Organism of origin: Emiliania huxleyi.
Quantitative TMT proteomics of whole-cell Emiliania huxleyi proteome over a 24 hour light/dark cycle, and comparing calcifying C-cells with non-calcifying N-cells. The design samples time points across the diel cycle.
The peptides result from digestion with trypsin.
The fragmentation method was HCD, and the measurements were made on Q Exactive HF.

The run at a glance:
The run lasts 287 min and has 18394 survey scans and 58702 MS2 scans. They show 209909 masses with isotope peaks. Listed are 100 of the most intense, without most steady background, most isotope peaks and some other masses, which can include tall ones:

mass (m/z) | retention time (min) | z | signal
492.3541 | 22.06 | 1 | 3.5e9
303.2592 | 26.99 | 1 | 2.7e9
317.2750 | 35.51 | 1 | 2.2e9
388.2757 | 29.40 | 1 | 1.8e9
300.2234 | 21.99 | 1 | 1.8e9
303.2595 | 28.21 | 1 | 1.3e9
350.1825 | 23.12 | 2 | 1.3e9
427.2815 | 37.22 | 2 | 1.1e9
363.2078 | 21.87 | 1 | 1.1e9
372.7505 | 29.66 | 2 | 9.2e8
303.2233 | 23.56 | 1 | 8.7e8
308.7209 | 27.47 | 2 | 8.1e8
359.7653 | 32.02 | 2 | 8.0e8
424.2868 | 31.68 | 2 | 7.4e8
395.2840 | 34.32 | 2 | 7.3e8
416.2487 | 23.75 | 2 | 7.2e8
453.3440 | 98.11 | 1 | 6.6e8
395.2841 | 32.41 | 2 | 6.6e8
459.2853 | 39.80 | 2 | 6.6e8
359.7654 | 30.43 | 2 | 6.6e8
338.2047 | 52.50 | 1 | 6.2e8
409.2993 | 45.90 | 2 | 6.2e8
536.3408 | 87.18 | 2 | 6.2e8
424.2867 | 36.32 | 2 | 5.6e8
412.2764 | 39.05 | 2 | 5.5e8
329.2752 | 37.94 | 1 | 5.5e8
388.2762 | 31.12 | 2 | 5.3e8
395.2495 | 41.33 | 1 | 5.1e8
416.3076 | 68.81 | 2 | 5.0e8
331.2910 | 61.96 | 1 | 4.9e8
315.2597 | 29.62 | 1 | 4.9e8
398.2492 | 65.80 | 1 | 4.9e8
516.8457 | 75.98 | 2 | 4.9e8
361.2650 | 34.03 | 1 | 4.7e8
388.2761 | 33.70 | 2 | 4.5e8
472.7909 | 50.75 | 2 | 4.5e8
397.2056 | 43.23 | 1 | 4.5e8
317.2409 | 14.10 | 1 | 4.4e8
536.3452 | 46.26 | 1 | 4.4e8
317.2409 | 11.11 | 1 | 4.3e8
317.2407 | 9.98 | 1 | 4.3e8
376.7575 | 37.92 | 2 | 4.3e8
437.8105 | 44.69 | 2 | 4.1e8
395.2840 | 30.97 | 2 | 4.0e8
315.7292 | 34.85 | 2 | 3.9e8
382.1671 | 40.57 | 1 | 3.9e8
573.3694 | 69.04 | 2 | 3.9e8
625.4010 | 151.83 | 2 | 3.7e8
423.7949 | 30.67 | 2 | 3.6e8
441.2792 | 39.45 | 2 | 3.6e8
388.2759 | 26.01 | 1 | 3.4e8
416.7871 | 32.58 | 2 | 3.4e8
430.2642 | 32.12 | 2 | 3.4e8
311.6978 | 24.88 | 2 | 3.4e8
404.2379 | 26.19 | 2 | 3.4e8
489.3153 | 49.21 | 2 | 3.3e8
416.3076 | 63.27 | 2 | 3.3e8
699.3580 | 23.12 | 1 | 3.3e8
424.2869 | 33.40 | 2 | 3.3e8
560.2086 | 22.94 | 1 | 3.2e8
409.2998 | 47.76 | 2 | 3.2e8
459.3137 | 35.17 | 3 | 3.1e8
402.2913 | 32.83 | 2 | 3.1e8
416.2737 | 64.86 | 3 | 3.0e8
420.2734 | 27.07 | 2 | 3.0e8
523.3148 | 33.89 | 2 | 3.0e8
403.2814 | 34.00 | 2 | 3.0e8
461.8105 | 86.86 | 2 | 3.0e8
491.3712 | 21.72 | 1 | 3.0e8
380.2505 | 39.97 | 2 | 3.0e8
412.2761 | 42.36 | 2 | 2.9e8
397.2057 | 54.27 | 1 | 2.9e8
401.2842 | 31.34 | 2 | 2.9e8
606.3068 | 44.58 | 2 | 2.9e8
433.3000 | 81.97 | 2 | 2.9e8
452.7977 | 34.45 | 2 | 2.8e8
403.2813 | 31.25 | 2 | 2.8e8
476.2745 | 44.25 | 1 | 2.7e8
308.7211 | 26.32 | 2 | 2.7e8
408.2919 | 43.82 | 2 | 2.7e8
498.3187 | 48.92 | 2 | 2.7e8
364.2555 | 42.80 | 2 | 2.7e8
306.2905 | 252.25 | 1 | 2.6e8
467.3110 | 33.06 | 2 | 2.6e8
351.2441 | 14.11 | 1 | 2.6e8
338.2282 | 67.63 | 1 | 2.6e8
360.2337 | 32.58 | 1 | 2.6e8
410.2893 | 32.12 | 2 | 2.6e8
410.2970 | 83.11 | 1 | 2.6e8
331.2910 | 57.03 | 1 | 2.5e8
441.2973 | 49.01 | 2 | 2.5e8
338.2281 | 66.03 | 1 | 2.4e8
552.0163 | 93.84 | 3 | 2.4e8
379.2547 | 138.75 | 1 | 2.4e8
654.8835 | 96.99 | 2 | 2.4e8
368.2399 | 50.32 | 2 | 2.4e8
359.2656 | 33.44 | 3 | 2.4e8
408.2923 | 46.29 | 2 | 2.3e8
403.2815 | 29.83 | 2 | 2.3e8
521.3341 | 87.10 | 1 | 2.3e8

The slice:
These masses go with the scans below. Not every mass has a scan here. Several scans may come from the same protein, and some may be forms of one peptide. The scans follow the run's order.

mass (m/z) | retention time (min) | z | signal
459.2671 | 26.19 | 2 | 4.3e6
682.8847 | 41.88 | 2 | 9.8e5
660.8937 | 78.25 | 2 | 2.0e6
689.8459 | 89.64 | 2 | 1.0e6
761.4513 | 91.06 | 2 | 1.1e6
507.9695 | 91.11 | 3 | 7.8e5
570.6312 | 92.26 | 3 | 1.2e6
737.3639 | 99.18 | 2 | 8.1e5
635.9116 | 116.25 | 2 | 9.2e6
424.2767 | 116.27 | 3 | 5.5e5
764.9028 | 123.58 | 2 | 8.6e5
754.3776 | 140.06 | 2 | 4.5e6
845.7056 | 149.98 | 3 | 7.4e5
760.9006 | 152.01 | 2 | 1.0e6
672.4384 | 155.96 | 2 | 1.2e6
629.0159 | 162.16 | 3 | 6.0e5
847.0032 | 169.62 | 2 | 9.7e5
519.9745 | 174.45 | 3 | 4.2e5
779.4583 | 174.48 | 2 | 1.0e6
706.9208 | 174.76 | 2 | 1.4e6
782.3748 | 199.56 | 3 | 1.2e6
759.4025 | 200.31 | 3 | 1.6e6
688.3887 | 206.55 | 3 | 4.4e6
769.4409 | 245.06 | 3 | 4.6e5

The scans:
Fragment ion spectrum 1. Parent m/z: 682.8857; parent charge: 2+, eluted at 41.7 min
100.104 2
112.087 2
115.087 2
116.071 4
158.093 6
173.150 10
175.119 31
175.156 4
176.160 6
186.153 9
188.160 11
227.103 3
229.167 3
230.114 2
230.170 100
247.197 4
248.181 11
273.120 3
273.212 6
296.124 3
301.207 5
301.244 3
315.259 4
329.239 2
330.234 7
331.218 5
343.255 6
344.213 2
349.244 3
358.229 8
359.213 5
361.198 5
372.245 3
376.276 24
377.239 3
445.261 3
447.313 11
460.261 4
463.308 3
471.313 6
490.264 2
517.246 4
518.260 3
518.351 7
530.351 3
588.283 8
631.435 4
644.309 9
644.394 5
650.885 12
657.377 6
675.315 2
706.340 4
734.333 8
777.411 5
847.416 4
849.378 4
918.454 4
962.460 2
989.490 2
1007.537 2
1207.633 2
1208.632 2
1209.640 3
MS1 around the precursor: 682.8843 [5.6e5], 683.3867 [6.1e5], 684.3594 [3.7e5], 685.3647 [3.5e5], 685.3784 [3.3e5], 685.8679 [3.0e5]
Peak annotations:
376.28	y1 +K[TMT6plex]
447.31	y2 +A
518.35	y3 +A
631.44	y4 +L
1007.54	y7 +C[Carbamidomethyl]SE
358.23	b1 +[TMT6plex]-Q
518.26	b2 +C[Carbamidomethyl]
734.33	b4 +SE
847.42	b5 +L
918.45	b6 +A
989.49	b7 +A
330.23	a1
490.26	a2
706.34	a4
230.17	whole tag
Best candidate: [TMT6plex]-QC[Carbamidomethyl]SELAAK[TMT6plex] - secure, 99%

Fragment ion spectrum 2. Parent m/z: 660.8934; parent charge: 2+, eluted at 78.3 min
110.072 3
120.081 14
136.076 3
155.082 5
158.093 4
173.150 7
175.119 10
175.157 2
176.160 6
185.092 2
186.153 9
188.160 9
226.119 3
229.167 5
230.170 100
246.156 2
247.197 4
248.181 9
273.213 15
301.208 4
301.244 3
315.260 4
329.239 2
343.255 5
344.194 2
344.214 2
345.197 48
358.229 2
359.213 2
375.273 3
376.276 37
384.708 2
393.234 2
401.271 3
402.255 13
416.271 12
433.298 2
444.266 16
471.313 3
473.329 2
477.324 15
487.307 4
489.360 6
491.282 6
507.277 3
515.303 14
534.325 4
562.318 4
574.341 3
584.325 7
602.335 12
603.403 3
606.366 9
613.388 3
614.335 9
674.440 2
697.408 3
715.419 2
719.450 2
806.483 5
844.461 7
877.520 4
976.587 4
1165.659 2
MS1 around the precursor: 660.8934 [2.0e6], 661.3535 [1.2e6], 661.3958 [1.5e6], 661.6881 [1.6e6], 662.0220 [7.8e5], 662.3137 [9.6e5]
Peak annotations:
376.28	y1 +K[TMT6plex]
477.32	y2 +T
606.37	y3 +E
719.45	y4 +I
806.48	y5 +S
877.52	y6 +A
976.59	y7 +V
345.20	b1 +[TMT6plex]-D
444.27	b2 +V
515.30	b3 +A
602.34	b4 +S
715.42	b5 +I
844.46	b6 +E
584.33	b4-H2O
697.41	b5-H2O
416.27	a2
487.31	a3
574.34	a4
230.17	whole tag
Best candidate: [TMT6plex]-DVASIETK[TMT6plex] - secure, 99%

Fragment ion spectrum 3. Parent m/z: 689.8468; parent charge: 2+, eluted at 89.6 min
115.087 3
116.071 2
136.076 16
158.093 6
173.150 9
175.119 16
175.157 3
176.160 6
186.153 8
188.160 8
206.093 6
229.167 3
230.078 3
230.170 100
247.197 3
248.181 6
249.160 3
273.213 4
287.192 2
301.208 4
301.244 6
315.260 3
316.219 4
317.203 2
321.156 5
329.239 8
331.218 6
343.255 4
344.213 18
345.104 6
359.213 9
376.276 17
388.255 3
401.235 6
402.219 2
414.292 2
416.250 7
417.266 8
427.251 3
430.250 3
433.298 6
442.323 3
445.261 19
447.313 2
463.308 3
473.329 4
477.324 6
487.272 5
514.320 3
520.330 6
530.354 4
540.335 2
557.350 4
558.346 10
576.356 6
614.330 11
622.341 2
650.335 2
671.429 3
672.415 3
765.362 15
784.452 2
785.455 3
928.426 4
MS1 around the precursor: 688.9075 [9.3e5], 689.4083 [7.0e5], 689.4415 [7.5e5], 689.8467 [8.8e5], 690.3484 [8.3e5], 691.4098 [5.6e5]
Peak annotations:
175.12	y1 +R
614.33	y4 +YIY
359.21	b1 +[TMT6plex]-E
430.25	b2 +A
487.27	b3 +G
650.34	b4 +Y
765.36	b5 +D
928.43	b6 +Y
158.09	y1-NH3
321.16	y2-NH3
331.22	a1
622.34	a4
136.08	imm. Y
230.17	whole tag
Best candidate: [TMT6plex]-EAGYDYIYR - secure, 99%

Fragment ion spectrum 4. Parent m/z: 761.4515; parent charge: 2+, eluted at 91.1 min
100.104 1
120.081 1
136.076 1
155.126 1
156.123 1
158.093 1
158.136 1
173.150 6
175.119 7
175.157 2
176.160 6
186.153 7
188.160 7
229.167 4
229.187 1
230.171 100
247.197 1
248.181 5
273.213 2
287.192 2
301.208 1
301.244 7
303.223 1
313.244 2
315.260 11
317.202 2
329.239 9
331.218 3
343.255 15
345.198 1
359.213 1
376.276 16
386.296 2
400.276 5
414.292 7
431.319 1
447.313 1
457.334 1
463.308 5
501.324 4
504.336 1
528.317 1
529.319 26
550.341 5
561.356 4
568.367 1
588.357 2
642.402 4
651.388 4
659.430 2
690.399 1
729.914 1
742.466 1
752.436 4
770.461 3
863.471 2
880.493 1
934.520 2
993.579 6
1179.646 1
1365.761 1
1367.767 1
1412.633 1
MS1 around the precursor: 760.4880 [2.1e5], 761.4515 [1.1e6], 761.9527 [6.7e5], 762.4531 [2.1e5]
Peak annotations:
376.28	y1 +K[TMT6plex]
463.31	y2 +S
550.34	y3 +S
651.39	y4 +T
752.44	y5 +T
880.49	y6 +Q
993.58	y7 +L
1179.65	y9 +AD
343.26	b1 +[TMT6plex]-I
414.29	b2 +A
529.32	b3 +D
642.40	b4 +L
770.46	b5 +Q
863.47	y6-NH3
315.26	a1
386.30	a2
501.32	a3
742.47	a5
230.17	whole tag
Best candidate: [TMT6plex]-IADLQTTSSK[TMT6plex] - secure, 99%

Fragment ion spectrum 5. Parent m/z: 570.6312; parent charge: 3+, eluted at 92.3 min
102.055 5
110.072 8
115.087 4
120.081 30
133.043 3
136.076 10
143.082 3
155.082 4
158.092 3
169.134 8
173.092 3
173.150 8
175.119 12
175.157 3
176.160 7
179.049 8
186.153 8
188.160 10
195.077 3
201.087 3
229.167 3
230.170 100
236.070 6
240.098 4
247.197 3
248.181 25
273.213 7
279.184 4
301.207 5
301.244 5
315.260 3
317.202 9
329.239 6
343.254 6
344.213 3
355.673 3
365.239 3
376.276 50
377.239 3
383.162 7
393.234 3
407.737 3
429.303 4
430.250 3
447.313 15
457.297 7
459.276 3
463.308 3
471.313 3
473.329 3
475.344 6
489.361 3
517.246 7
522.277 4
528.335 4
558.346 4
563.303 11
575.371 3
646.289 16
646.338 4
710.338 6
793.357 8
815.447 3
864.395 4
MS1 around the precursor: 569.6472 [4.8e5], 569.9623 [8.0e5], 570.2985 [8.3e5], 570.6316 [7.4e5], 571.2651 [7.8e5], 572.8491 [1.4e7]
Peak annotations:
376.28	y1 +K[TMT6plex]
447.31	y2 +A
575.37	y3 +Q
517.25	b3 +[TMT6plex]-GDD
646.29	b4 +E
793.36	b5 +F
864.40	b6 +A
429.30	y2-H2O
558.35	y3-NH3
102.06	imm. E
120.08	imm. F
230.17	whole tag
Best candidate: [TMT6plex]-GDDEFAAAEQAK[TMT6plex] - secure, 99%

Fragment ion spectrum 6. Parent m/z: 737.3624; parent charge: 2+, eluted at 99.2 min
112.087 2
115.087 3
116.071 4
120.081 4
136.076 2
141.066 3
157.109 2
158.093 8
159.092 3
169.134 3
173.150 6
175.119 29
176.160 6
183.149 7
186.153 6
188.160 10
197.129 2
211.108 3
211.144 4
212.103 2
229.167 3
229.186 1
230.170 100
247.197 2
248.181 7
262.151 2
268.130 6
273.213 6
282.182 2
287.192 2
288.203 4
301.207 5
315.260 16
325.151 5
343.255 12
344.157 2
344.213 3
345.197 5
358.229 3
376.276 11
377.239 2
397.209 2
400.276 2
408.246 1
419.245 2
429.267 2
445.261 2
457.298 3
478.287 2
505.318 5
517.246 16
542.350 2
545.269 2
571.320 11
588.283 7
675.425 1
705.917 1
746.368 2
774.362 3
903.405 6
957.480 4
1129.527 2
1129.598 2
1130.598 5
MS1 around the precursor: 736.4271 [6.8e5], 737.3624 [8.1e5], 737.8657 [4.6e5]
Peak annotations:
175.12	y1 +R
571.32	y5
957.48	y8 +AWE
1129.53	y10 +GD
345.20	b1 +[TMT6plex]-D
517.25	b3 +GD
588.28	b4 +A
774.36	b5 +W
903.41	b6 +E
157.11	y1-H2O
158.09	y1-NH3
344.16	y3-NH3
746.37	a5
282.18	PIA internal
397.21	PIAD internal
112.09	imm. R-NH3
159.09	imm. W
230.17	whole tag
Best candidate: [TMT6plex]-DGDAWEPIADR - favoured, 75% or none of these - outside chance, 25%

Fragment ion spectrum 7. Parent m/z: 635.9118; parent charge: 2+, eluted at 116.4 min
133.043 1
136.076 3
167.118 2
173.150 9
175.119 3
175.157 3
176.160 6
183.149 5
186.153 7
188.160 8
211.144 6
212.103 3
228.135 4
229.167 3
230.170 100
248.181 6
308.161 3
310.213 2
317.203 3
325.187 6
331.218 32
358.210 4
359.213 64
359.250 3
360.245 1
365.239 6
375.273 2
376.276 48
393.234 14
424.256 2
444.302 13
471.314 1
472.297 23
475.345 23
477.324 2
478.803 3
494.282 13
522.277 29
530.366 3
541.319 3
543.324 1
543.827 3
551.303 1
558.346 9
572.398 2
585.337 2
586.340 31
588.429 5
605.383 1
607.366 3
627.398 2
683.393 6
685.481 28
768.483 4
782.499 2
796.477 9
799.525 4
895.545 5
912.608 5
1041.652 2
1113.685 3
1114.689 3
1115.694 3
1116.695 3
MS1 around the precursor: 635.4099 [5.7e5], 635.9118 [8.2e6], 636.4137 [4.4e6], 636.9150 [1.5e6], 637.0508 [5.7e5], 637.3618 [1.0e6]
Peak annotations:
376.28	y1 +K[TMT6plex]
475.35	y2 +V
588.43	y3 +L
685.48	y4 +P
799.53	y5 +N
912.61	y6 +I
359.21	b1 +[TMT6plex]-E
472.30	b2 +I
586.34	b3 +N
683.39	b4 +P
796.48	b5 +L
895.55	b6 +V
359.25	y1-NH3
782.50	y5-NH3
331.22	a1
444.30	a2
558.35	a3
768.48	a5
627.40	prec-NH3++
183.15	PL-CO internal
211.14	PL internal
212.10	NP internal
228.14	IN internal
310.21	PLV internal
325.19	INP internal
424.26	NPLV internal
230.17	whole tag
Best candidate: [TMT6plex]-EINPLVK[TMT6plex] - secure, 99%

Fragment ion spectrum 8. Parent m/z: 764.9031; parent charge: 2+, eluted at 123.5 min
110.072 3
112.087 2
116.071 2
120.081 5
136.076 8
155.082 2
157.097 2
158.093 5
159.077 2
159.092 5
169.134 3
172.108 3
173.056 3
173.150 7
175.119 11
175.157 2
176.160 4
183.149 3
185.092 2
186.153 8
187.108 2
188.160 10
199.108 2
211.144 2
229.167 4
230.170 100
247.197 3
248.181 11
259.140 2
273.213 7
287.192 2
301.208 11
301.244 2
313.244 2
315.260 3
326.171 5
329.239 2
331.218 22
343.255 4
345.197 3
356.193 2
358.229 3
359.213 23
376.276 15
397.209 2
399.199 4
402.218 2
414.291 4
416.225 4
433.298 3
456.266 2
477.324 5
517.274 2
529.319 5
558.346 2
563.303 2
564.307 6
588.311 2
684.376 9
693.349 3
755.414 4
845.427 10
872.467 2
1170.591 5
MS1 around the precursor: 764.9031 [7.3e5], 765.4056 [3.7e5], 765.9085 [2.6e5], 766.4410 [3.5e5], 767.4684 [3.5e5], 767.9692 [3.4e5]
Peak annotations:
175.12	y1 +R
416.23	y4 +PSG
517.27	y5 +T
588.31	y6 +A
845.43	y8 +AW
1170.59	y11 +PLD
359.21	b1 +[TMT6plex]-E
456.27	b2 +P
684.38	b4 +LD
755.41	b5 +A
158.09	y1-NH3
399.20	y4-NH3
331.22	a1
326.17	PLD internal
397.21	PLDA internal
112.09	imm. R-NH3
159.09	imm. W
230.17	whole tag
Best candidate: [TMT6plex]-EPLDAWATPSGR - secure, 99%

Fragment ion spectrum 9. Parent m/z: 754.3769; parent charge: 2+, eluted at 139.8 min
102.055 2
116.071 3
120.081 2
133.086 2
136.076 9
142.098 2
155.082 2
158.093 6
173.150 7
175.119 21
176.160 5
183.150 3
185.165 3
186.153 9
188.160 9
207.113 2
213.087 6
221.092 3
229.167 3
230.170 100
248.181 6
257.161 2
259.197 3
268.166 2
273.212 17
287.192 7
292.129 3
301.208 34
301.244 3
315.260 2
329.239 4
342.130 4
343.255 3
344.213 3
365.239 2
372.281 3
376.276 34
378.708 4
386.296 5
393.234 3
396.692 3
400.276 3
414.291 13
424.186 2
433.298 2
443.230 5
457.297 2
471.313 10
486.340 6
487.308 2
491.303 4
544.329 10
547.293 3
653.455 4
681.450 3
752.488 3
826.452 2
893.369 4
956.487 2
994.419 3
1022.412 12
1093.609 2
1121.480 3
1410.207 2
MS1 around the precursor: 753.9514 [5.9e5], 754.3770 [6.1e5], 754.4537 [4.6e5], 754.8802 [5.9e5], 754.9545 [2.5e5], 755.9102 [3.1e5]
Peak annotations: nothing assigned
Best candidate: no peptide assigned

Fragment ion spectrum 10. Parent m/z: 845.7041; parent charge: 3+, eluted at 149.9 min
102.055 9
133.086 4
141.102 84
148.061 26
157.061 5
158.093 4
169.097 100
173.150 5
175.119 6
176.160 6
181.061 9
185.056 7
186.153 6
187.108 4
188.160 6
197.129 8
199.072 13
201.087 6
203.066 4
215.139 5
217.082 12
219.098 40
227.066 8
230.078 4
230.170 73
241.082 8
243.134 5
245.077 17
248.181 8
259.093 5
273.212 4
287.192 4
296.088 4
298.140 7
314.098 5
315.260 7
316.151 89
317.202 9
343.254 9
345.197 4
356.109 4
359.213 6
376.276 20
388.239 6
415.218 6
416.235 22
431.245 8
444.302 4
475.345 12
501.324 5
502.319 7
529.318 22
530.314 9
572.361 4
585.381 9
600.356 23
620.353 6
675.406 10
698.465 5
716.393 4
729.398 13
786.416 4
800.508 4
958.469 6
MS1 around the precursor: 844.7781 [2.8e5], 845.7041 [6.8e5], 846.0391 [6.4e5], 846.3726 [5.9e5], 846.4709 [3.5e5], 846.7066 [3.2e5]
Peak annotations:
148.06	y1 +E
219.10	y2 +A
316.15	y3 +P
415.22	y4 +V
287.19	b1 +[TMT6plex]-G
416.24	b2 +E
529.32	b3 +L
600.36	b4 +A
729.40	b5 +E
786.42	b6 +G
958.47	b8 +GD
201.09	y2-H2O
298.14	y3-H2O
388.24	a2
501.32	a3
572.36	a4
230.08	GGD internal
102.06	imm. E
230.17	whole tag
Best candidate: [TMT6plex]-GELAEGGDSDEELEDESEVPAE - secure, 99%

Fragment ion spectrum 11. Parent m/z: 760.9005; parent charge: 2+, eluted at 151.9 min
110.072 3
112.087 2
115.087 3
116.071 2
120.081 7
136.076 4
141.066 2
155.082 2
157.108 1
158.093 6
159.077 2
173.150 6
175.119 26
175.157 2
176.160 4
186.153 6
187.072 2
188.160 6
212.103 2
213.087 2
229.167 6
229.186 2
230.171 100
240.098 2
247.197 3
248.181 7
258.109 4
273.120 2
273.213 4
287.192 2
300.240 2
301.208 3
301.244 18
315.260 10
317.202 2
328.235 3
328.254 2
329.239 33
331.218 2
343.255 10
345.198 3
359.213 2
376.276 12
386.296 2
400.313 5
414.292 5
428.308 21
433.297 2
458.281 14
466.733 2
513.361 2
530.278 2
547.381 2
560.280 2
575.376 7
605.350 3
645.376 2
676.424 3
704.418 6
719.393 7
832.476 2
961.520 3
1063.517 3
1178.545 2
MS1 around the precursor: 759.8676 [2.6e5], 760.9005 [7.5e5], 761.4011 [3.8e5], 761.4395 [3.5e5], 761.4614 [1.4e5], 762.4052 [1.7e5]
Peak annotations:
175.12	y1 +R
560.28	y5
1063.52	y9
1178.55	y10 +D
343.26	b1 +[TMT6plex]-I
458.28	b2 +D
605.35	b3 +F
719.39	b4 +N
832.48	b5 +I
961.52	b6 +E
157.11	y1-H2O
158.09	y1-NH3
273.12	y2-NH3
315.26	a1
258.11	AAD internal
112.09	imm. R-NH3
120.08	imm. F
230.17	whole tag
Best candidate: [TMT6plex]-IDFNIEQAADR - secure, 99%

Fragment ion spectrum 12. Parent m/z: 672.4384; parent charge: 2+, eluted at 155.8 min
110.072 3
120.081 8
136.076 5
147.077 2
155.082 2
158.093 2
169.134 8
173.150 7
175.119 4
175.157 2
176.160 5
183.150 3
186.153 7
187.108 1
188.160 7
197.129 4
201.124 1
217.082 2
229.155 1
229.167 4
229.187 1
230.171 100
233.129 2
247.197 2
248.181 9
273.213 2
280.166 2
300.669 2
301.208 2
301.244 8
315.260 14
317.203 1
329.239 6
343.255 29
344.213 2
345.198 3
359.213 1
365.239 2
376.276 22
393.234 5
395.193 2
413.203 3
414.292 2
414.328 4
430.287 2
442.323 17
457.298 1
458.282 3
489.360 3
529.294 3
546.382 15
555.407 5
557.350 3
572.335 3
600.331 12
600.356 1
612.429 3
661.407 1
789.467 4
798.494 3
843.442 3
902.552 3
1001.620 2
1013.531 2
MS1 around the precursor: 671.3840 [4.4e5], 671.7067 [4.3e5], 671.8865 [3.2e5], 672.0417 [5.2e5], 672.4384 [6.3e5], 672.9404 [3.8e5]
Peak annotations:
376.28	y1 +K[TMT6plex]
489.36	y2 +L
546.38	y3 +G
661.41	y4 +D
789.47	y6 +GA
902.55	y7 +I
1001.62	y8 +V
343.26	b1 +[TMT6plex]-L
442.32	b2 +V
555.41	b3 +I
612.43	b4 +G
798.49	b6 +AD
315.26	a1
414.33	a2
230.17	whole tag
Best candidate: [TMT6plex]-LVIGADGLK[TMT6plex] - secure, 99%

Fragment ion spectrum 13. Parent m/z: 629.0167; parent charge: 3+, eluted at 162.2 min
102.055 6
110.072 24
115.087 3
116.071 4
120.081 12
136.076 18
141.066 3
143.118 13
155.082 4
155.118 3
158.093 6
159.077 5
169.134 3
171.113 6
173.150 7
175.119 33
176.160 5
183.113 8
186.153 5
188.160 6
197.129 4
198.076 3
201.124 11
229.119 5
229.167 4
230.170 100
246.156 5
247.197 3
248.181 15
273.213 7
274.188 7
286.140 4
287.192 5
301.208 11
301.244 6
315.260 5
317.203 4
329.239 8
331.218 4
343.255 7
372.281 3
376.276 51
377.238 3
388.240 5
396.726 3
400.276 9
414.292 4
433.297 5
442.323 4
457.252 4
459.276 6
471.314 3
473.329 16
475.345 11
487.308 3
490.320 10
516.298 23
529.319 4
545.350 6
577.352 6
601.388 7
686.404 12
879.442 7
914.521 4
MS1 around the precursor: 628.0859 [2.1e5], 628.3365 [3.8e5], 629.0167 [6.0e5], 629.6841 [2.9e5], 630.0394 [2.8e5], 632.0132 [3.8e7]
Peak annotations:
175.12	y1 +R
274.19	y2 +V
287.19	b1 +[TMT6plex]-G
388.24	b2 +T
459.28	b3 +A
516.30	b4 +G
686.40	b6 +LG
914.52	b8 +LD
158.09	y1-NH3
230.17	whole tag
Best candidate: [TMT6plex]-GTAGLGLDLDNQNIVR - favoured, 80% or none of these - outside chance, 20%

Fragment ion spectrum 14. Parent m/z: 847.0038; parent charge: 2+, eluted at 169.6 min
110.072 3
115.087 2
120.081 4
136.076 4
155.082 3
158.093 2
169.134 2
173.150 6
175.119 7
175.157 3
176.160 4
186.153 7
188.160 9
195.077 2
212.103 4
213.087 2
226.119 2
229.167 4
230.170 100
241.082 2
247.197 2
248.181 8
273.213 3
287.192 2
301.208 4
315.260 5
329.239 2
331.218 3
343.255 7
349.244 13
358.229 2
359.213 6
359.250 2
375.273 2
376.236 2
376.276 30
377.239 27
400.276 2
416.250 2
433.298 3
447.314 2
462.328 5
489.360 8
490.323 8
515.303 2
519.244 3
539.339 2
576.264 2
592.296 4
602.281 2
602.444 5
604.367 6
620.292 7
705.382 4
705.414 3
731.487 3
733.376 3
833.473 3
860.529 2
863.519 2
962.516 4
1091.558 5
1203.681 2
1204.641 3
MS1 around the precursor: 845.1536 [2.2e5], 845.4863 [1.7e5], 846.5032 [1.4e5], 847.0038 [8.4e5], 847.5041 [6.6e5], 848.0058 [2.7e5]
Peak annotations:
376.28	y1 +K[TMT6plex]
489.36	y2 +L
602.44	y3 +L
731.49	y4 +E
860.53	y5 +E
1203.68	y8 +NTQ
377.24	b1 +[TMT6plex]-F
490.32	b2 +I
604.37	b3 +N
705.41	b4 +T
833.47	b5 +Q
962.52	b6 +E
1091.56	b7 +E
1204.64	b8 +L
359.25	y1-NH3
349.24	a1
462.33	a2
120.08	imm. F
230.17	whole tag
Best candidate: [TMT6plex]-FINTQEELLK[TMT6plex] - secure, 99%

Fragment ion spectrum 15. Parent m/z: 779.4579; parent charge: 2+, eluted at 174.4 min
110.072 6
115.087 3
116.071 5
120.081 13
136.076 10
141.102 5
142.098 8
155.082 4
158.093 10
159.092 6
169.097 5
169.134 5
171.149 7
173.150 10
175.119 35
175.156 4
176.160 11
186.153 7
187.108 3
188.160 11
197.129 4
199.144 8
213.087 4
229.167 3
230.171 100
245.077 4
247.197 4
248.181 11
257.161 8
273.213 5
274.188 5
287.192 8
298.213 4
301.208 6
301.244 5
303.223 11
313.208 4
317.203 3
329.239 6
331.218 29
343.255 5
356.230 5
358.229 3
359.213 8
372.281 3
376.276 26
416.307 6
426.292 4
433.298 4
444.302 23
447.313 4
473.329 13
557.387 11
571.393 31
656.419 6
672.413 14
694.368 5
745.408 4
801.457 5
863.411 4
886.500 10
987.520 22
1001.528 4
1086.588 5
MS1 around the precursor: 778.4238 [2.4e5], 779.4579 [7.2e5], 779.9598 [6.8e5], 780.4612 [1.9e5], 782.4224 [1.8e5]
Peak annotations:
175.12	y1 +R
274.19	y2 +V
571.39	y5 +VVV
886.50	y8 +EAD
1001.53	y9 +D
331.22	b1 +[TMT6plex]-T
444.30	b2 +L
557.39	b3 +I
672.41	b4 +D
801.46	b5 +E
987.52	b7 +AD
1086.59	b8 +V
158.09	y1-NH3
257.16	y2-NH3
356.23	y3-NH3
426.29	b2-H2O
303.22	a1
416.31	a2
298.21	VVV internal
230.17	whole tag
Best candidate: [TMT6plex]-TLIDEADVVVVR - secure, 99%

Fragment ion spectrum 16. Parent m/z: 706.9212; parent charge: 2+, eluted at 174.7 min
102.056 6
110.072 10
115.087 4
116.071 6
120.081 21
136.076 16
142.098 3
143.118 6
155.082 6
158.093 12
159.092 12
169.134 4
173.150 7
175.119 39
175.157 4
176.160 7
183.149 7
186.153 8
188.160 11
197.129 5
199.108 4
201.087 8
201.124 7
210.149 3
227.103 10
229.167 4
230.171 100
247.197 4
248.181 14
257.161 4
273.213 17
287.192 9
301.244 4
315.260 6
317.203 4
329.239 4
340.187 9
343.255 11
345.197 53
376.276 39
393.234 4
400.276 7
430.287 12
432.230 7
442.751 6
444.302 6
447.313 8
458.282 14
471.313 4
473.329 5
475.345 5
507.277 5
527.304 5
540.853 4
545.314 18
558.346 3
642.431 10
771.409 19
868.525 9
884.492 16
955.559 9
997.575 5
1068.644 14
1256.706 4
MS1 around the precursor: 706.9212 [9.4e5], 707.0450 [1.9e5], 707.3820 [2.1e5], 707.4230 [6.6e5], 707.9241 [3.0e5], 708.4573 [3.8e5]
Peak annotations:
175.12	y1 +R
642.43	y6
868.53	y8 +PE
955.56	y9 +S
1068.64	y10 +I
345.20	b1 +[TMT6plex]-D
458.28	b2 +I
545.31	b3 +S
771.41	b5 +PE
884.49	b6 +L
997.58	b7 +L
158.09	y1-NH3
257.16	y2-NH3
527.30	b3-H2O
317.20	a1
430.29	a2
340.19	PEL internal
102.06	imm. E
230.17	whole tag
Best candidate: [TMT6plex]-DISPELLAAVR - secure, 99%

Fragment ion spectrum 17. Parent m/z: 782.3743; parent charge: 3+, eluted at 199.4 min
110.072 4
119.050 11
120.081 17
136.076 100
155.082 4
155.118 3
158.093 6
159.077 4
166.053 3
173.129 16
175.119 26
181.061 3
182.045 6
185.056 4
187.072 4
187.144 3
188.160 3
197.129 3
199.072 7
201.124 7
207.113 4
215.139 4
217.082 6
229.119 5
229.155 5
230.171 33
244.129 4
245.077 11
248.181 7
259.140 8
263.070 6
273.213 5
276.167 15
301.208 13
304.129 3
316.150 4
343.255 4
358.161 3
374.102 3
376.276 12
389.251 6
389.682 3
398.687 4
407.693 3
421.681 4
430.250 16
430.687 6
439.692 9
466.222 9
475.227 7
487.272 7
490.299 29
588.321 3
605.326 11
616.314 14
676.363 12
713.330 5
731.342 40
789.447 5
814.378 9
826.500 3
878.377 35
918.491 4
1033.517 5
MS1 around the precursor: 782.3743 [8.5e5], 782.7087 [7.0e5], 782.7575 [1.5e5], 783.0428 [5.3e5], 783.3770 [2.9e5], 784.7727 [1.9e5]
Peak annotations:
175.12	y1 +R
276.17	y2 +T
389.25	y3 +L
490.30	y4 +T
605.33	y5 +D
676.36	y6 +A
789.45	y7 +L
918.49	y8 +E
1033.52	y9 +D
301.21	b1 +[TMT6plex]-A
430.25	b2 +E
487.27	b3 +G
616.31	b4 +E
731.34	b5 +D
878.38	b6 +M[Oxidation]
158.09	y1-NH3
259.14	y2-NH3
713.33	b5-H2O
814.38	b6-CH4SO
273.21	a1
588.32	a4
159.08	AS internal
173.13	SI-CO internal
187.07	EG internal
187.14	TL-CO internal
197.13	TL-H2O internal
199.07	DT-H2O internal
201.12	SI internal
215.14	TL internal
217.08	DT internal
229.12	ID internal
245.08	ED internal
263.07	DM[Oxidation] internal
316.15	SID internal
358.16	IDE internal
136.08	imm. Y
230.17	whole tag
Best candidate: [TMT6plex]-AEGEDM[Oxidation]YASIDELADTLTR - secure, 99%

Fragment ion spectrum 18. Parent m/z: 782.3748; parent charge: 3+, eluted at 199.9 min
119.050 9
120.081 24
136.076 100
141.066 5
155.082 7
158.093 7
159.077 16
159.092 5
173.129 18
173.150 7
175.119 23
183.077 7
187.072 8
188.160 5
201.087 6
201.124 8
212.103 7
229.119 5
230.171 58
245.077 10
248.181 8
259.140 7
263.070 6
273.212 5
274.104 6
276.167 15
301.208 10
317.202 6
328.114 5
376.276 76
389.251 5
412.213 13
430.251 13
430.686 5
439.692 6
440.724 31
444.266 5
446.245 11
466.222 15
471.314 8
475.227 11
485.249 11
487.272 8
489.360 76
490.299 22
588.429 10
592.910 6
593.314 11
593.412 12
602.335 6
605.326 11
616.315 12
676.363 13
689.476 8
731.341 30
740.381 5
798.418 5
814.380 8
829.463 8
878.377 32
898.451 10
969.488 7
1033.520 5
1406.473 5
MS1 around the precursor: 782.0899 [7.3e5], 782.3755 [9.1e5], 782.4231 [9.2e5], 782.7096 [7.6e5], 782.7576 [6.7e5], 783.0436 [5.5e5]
The same precursor as scan 17. Recurring here: scan 17's b6, y1, y2, y3, y4, y5, y6 and y9.
Peak annotations:
175.12	y1 +R
276.17	y2 +T
389.25	y3 +L
490.30	y4 +T
605.33	y5 +D
676.36	y6 +A
1033.52	y9 +DEL
301.21	b1 +[TMT6plex]-A
430.25	b2 +E
487.27	b3 +G
616.32	b4 +E
731.34	b5 +D
878.38	b6 +M[Oxidation]
158.09	y1-NH3
259.14	y2-NH3
814.38	b6-CH4SO
273.21	a1
136.08	imm. Y
230.17	whole tag
Best candidate: [TMT6plex]-AEGEDM[Oxidation]YASIDELADTLTR - secure, 99%
Probable co-eluting peptide: [TMT6plex]-TDFFTGAASADAAEATVLK[TMT6plex] (3+), giving y1 376.28, b2 446.25, y2 489.36, y3 588.43, b3 593.31, y4 689.48, b4 740.38, b6 898.45, b7 969.49

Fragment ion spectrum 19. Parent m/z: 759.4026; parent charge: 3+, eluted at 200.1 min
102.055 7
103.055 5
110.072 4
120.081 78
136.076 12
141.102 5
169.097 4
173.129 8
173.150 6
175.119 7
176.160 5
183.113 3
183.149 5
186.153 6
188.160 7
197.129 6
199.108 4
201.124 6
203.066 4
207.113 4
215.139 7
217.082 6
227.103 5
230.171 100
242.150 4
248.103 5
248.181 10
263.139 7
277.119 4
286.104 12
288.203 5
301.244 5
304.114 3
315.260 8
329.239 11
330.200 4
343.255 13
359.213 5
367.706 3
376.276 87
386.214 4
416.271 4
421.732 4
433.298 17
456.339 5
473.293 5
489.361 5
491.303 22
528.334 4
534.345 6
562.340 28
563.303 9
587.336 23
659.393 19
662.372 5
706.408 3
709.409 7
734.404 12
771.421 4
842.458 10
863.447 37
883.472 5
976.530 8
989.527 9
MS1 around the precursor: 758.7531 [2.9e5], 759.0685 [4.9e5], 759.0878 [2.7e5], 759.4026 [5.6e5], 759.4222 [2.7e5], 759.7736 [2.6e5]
Peak annotations:
376.28	y1 +K[TMT6plex]
491.30	y2 +D
562.34	y3 +A
709.41	y4 +F
883.47	y6 +SS
329.24	b1 +[TMT6plex]-V
416.27	b2 +S
473.29	b3 +G
587.34	b4 +N
734.40	b5 +F
863.45	b6 +E
976.53	b7 +I
301.24	a1
706.41	a5
173.13	SI-CO internal
183.11	SI-H2O internal
197.13	IT-H2O internal
201.12	SI internal
203.07	DS internal
215.14	IT internal
217.08	TD internal
277.12	FE internal
286.10	TDS-H2O internal
304.11	TDS internal
102.06	imm. E
120.08	imm. F
230.17	whole tag
Best candidate: [TMT6plex]-VSGNFEITDSISSFADK[TMT6plex] with an M+1 precursor - secure, 99%

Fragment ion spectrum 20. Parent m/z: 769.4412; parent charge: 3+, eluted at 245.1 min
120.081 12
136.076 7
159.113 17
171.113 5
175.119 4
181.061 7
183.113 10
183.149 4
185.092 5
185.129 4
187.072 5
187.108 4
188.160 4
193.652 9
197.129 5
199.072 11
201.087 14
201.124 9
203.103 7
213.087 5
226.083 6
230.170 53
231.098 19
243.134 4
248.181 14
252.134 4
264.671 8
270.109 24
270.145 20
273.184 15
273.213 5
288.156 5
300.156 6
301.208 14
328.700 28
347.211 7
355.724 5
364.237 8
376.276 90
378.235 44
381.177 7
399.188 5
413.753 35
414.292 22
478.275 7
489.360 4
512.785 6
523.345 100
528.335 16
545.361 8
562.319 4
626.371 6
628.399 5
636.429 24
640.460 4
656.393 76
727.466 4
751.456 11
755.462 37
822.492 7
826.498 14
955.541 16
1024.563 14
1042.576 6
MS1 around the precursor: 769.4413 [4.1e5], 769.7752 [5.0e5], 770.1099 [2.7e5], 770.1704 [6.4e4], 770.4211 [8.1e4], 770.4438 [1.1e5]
Peak annotations:
376.28	y1 +K[TMT6plex]
523.35	y2 +F
636.43	y3 +I
751.46	y4 +D
822.49	y5 +A
301.21	b1 +[TMT6plex]-A
414.29	b2 +I
528.34	b3 +N
656.39	b4 +Q
755.46	b5 +V
826.50	b6 +A
955.54	b7 +E
1042.58	b8 +S
1024.56	b8-H2O
273.21	a1
628.40	a4
727.47	a5
159.11	SV-CO internal
171.11	VA internal
183.11	VT-H2O internal
185.13	LA internal
187.07	AD internal
187.11	SV internal
201.09	AE internal
201.12	VT internal
203.10	TE-CO internal
213.09	TE-H2O internal
231.10	TE internal
243.13	EL internal
270.15	SVT-H2O internal
288.16	SVT internal
300.16	VAE internal
120.08	imm. F
230.17	whole tag
Best candidate: [TMT6plex]-AINQVAESVTELADIFK[TMT6plex] - secure, 99%

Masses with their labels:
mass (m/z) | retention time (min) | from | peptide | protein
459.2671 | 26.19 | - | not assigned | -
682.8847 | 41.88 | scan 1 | [TMT6plex]-QC[Carbamidomethyl]SELAAK[TMT6plex] | Monooxygenase FAD-binding protein (R1FKH0)
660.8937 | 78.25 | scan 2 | [TMT6plex]-DVASIETK[TMT6plex] | t-SNARE coiled-coil homology domain-containing protein (A0A6T0D0U5)
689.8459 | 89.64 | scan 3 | [TMT6plex]-EAGYDYIYR | Monooxygenase FAD-binding protein (R1FKH0)
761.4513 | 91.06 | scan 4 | [TMT6plex]-IADLQTTSSK[TMT6plex] | t-SNARE coiled-coil homology domain-containing protein (A0A6T0D0U5)
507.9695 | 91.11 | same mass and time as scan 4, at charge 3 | [TMT6plex]-IADLQTTSSK[TMT6plex] | t-SNARE coiled-coil homology domain-containing protein (A0A6T0D0U5)
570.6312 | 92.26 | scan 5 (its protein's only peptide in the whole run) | [TMT6plex]-GDDEFAAAEQAK[TMT6plex] | Uncharacterized protein (R1FGU1) (rests on one peptide)
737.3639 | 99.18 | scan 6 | [TMT6plex]-DGDAWEPIADR (uncertain) | Uncharacterized protein (A0A7S3SU44), if the peptide is right
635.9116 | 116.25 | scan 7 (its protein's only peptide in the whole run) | [TMT6plex]-EINPLVK[TMT6plex] | Uncharacterized protein (R1BVS4) (rests on one peptide)
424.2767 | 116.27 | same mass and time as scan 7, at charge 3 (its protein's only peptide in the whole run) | [TMT6plex]-EINPLVK[TMT6plex] | Uncharacterized protein (R1BVS4) (rests on one peptide)
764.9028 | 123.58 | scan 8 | [TMT6plex]-EPLDAWATPSGR | Monooxygenase FAD-binding protein (R1FKH0)
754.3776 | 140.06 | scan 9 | not assigned | -
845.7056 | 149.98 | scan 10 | [TMT6plex]-GELAEGGDSDEELEDESEVPAE | Uncharacterized protein (R1E249)
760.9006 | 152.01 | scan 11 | [TMT6plex]-IDFNIEQAADR | t-SNARE coiled-coil homology domain-containing protein (A0A6T0D0U5)
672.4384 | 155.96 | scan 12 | [TMT6plex]-LVIGADGLK[TMT6plex] | Monooxygenase FAD-binding protein (R1FKH0)
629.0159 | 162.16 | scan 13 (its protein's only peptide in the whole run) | [TMT6plex]-GTAGLGLDLDNQNIVR (uncertain) | PDZ domain-containing protein (R1DNM4), if the peptide is right (rests on one peptide)
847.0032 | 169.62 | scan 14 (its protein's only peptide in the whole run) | [TMT6plex]-FINTQEELLK[TMT6plex] | CRAL-TRIO domain-containing protein (R1B8P6) (rests on one peptide)
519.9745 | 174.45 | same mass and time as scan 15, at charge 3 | [TMT6plex]-TLIDEADVVVVR | Uncharacterized protein (A0A7S3SU44)
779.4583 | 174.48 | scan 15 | [TMT6plex]-TLIDEADVVVVR | Uncharacterized protein (A0A7S3SU44)
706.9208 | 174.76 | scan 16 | [TMT6plex]-DISPELLAAVR | Monooxygenase FAD-binding protein (R1FKH0)
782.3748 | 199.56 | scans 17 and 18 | [TMT6plex]-AEGEDM[Oxidation]YASIDELADTLTR | Uncharacterized protein (R1E249)
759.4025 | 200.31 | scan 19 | [TMT6plex]-VSGNFEITDSISSFADK[TMT6plex] with an M+1 precursor | Uncharacterized protein (R1E249)
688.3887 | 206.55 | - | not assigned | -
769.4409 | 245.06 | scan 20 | [TMT6plex]-AINQVAESVTELADIFK[TMT6plex] | t-SNARE coiled-coil homology domain-containing protein (A0A6T0D0U5)

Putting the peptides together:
- Scans 1, 3, 8, 12 and 16: 5 peptides of Monooxygenase FAD-binding protein (EMIHUDRAFT_467294, R1FKH0). These scans cover residues 63-82, 162-170, 252-259 and 288-299 of its 431 residues.
- Scans 2, 4, 11 and 20: 4 peptides of t-SNARE coiled-coil homology domain-containing protein (EHUX00137_LOCUS36158, A0A6T0D0U5). These scans cover residues 98-115, 262-278 and 294-304 of its 349 residues.
- Scans 10, 17, 18 and 19: 3 peptides of Uncharacterized protein (EMIHUDRAFT_450844, R1E249). These scans cover residues 50-66, 123-141 and 163-184 of its 184 residues.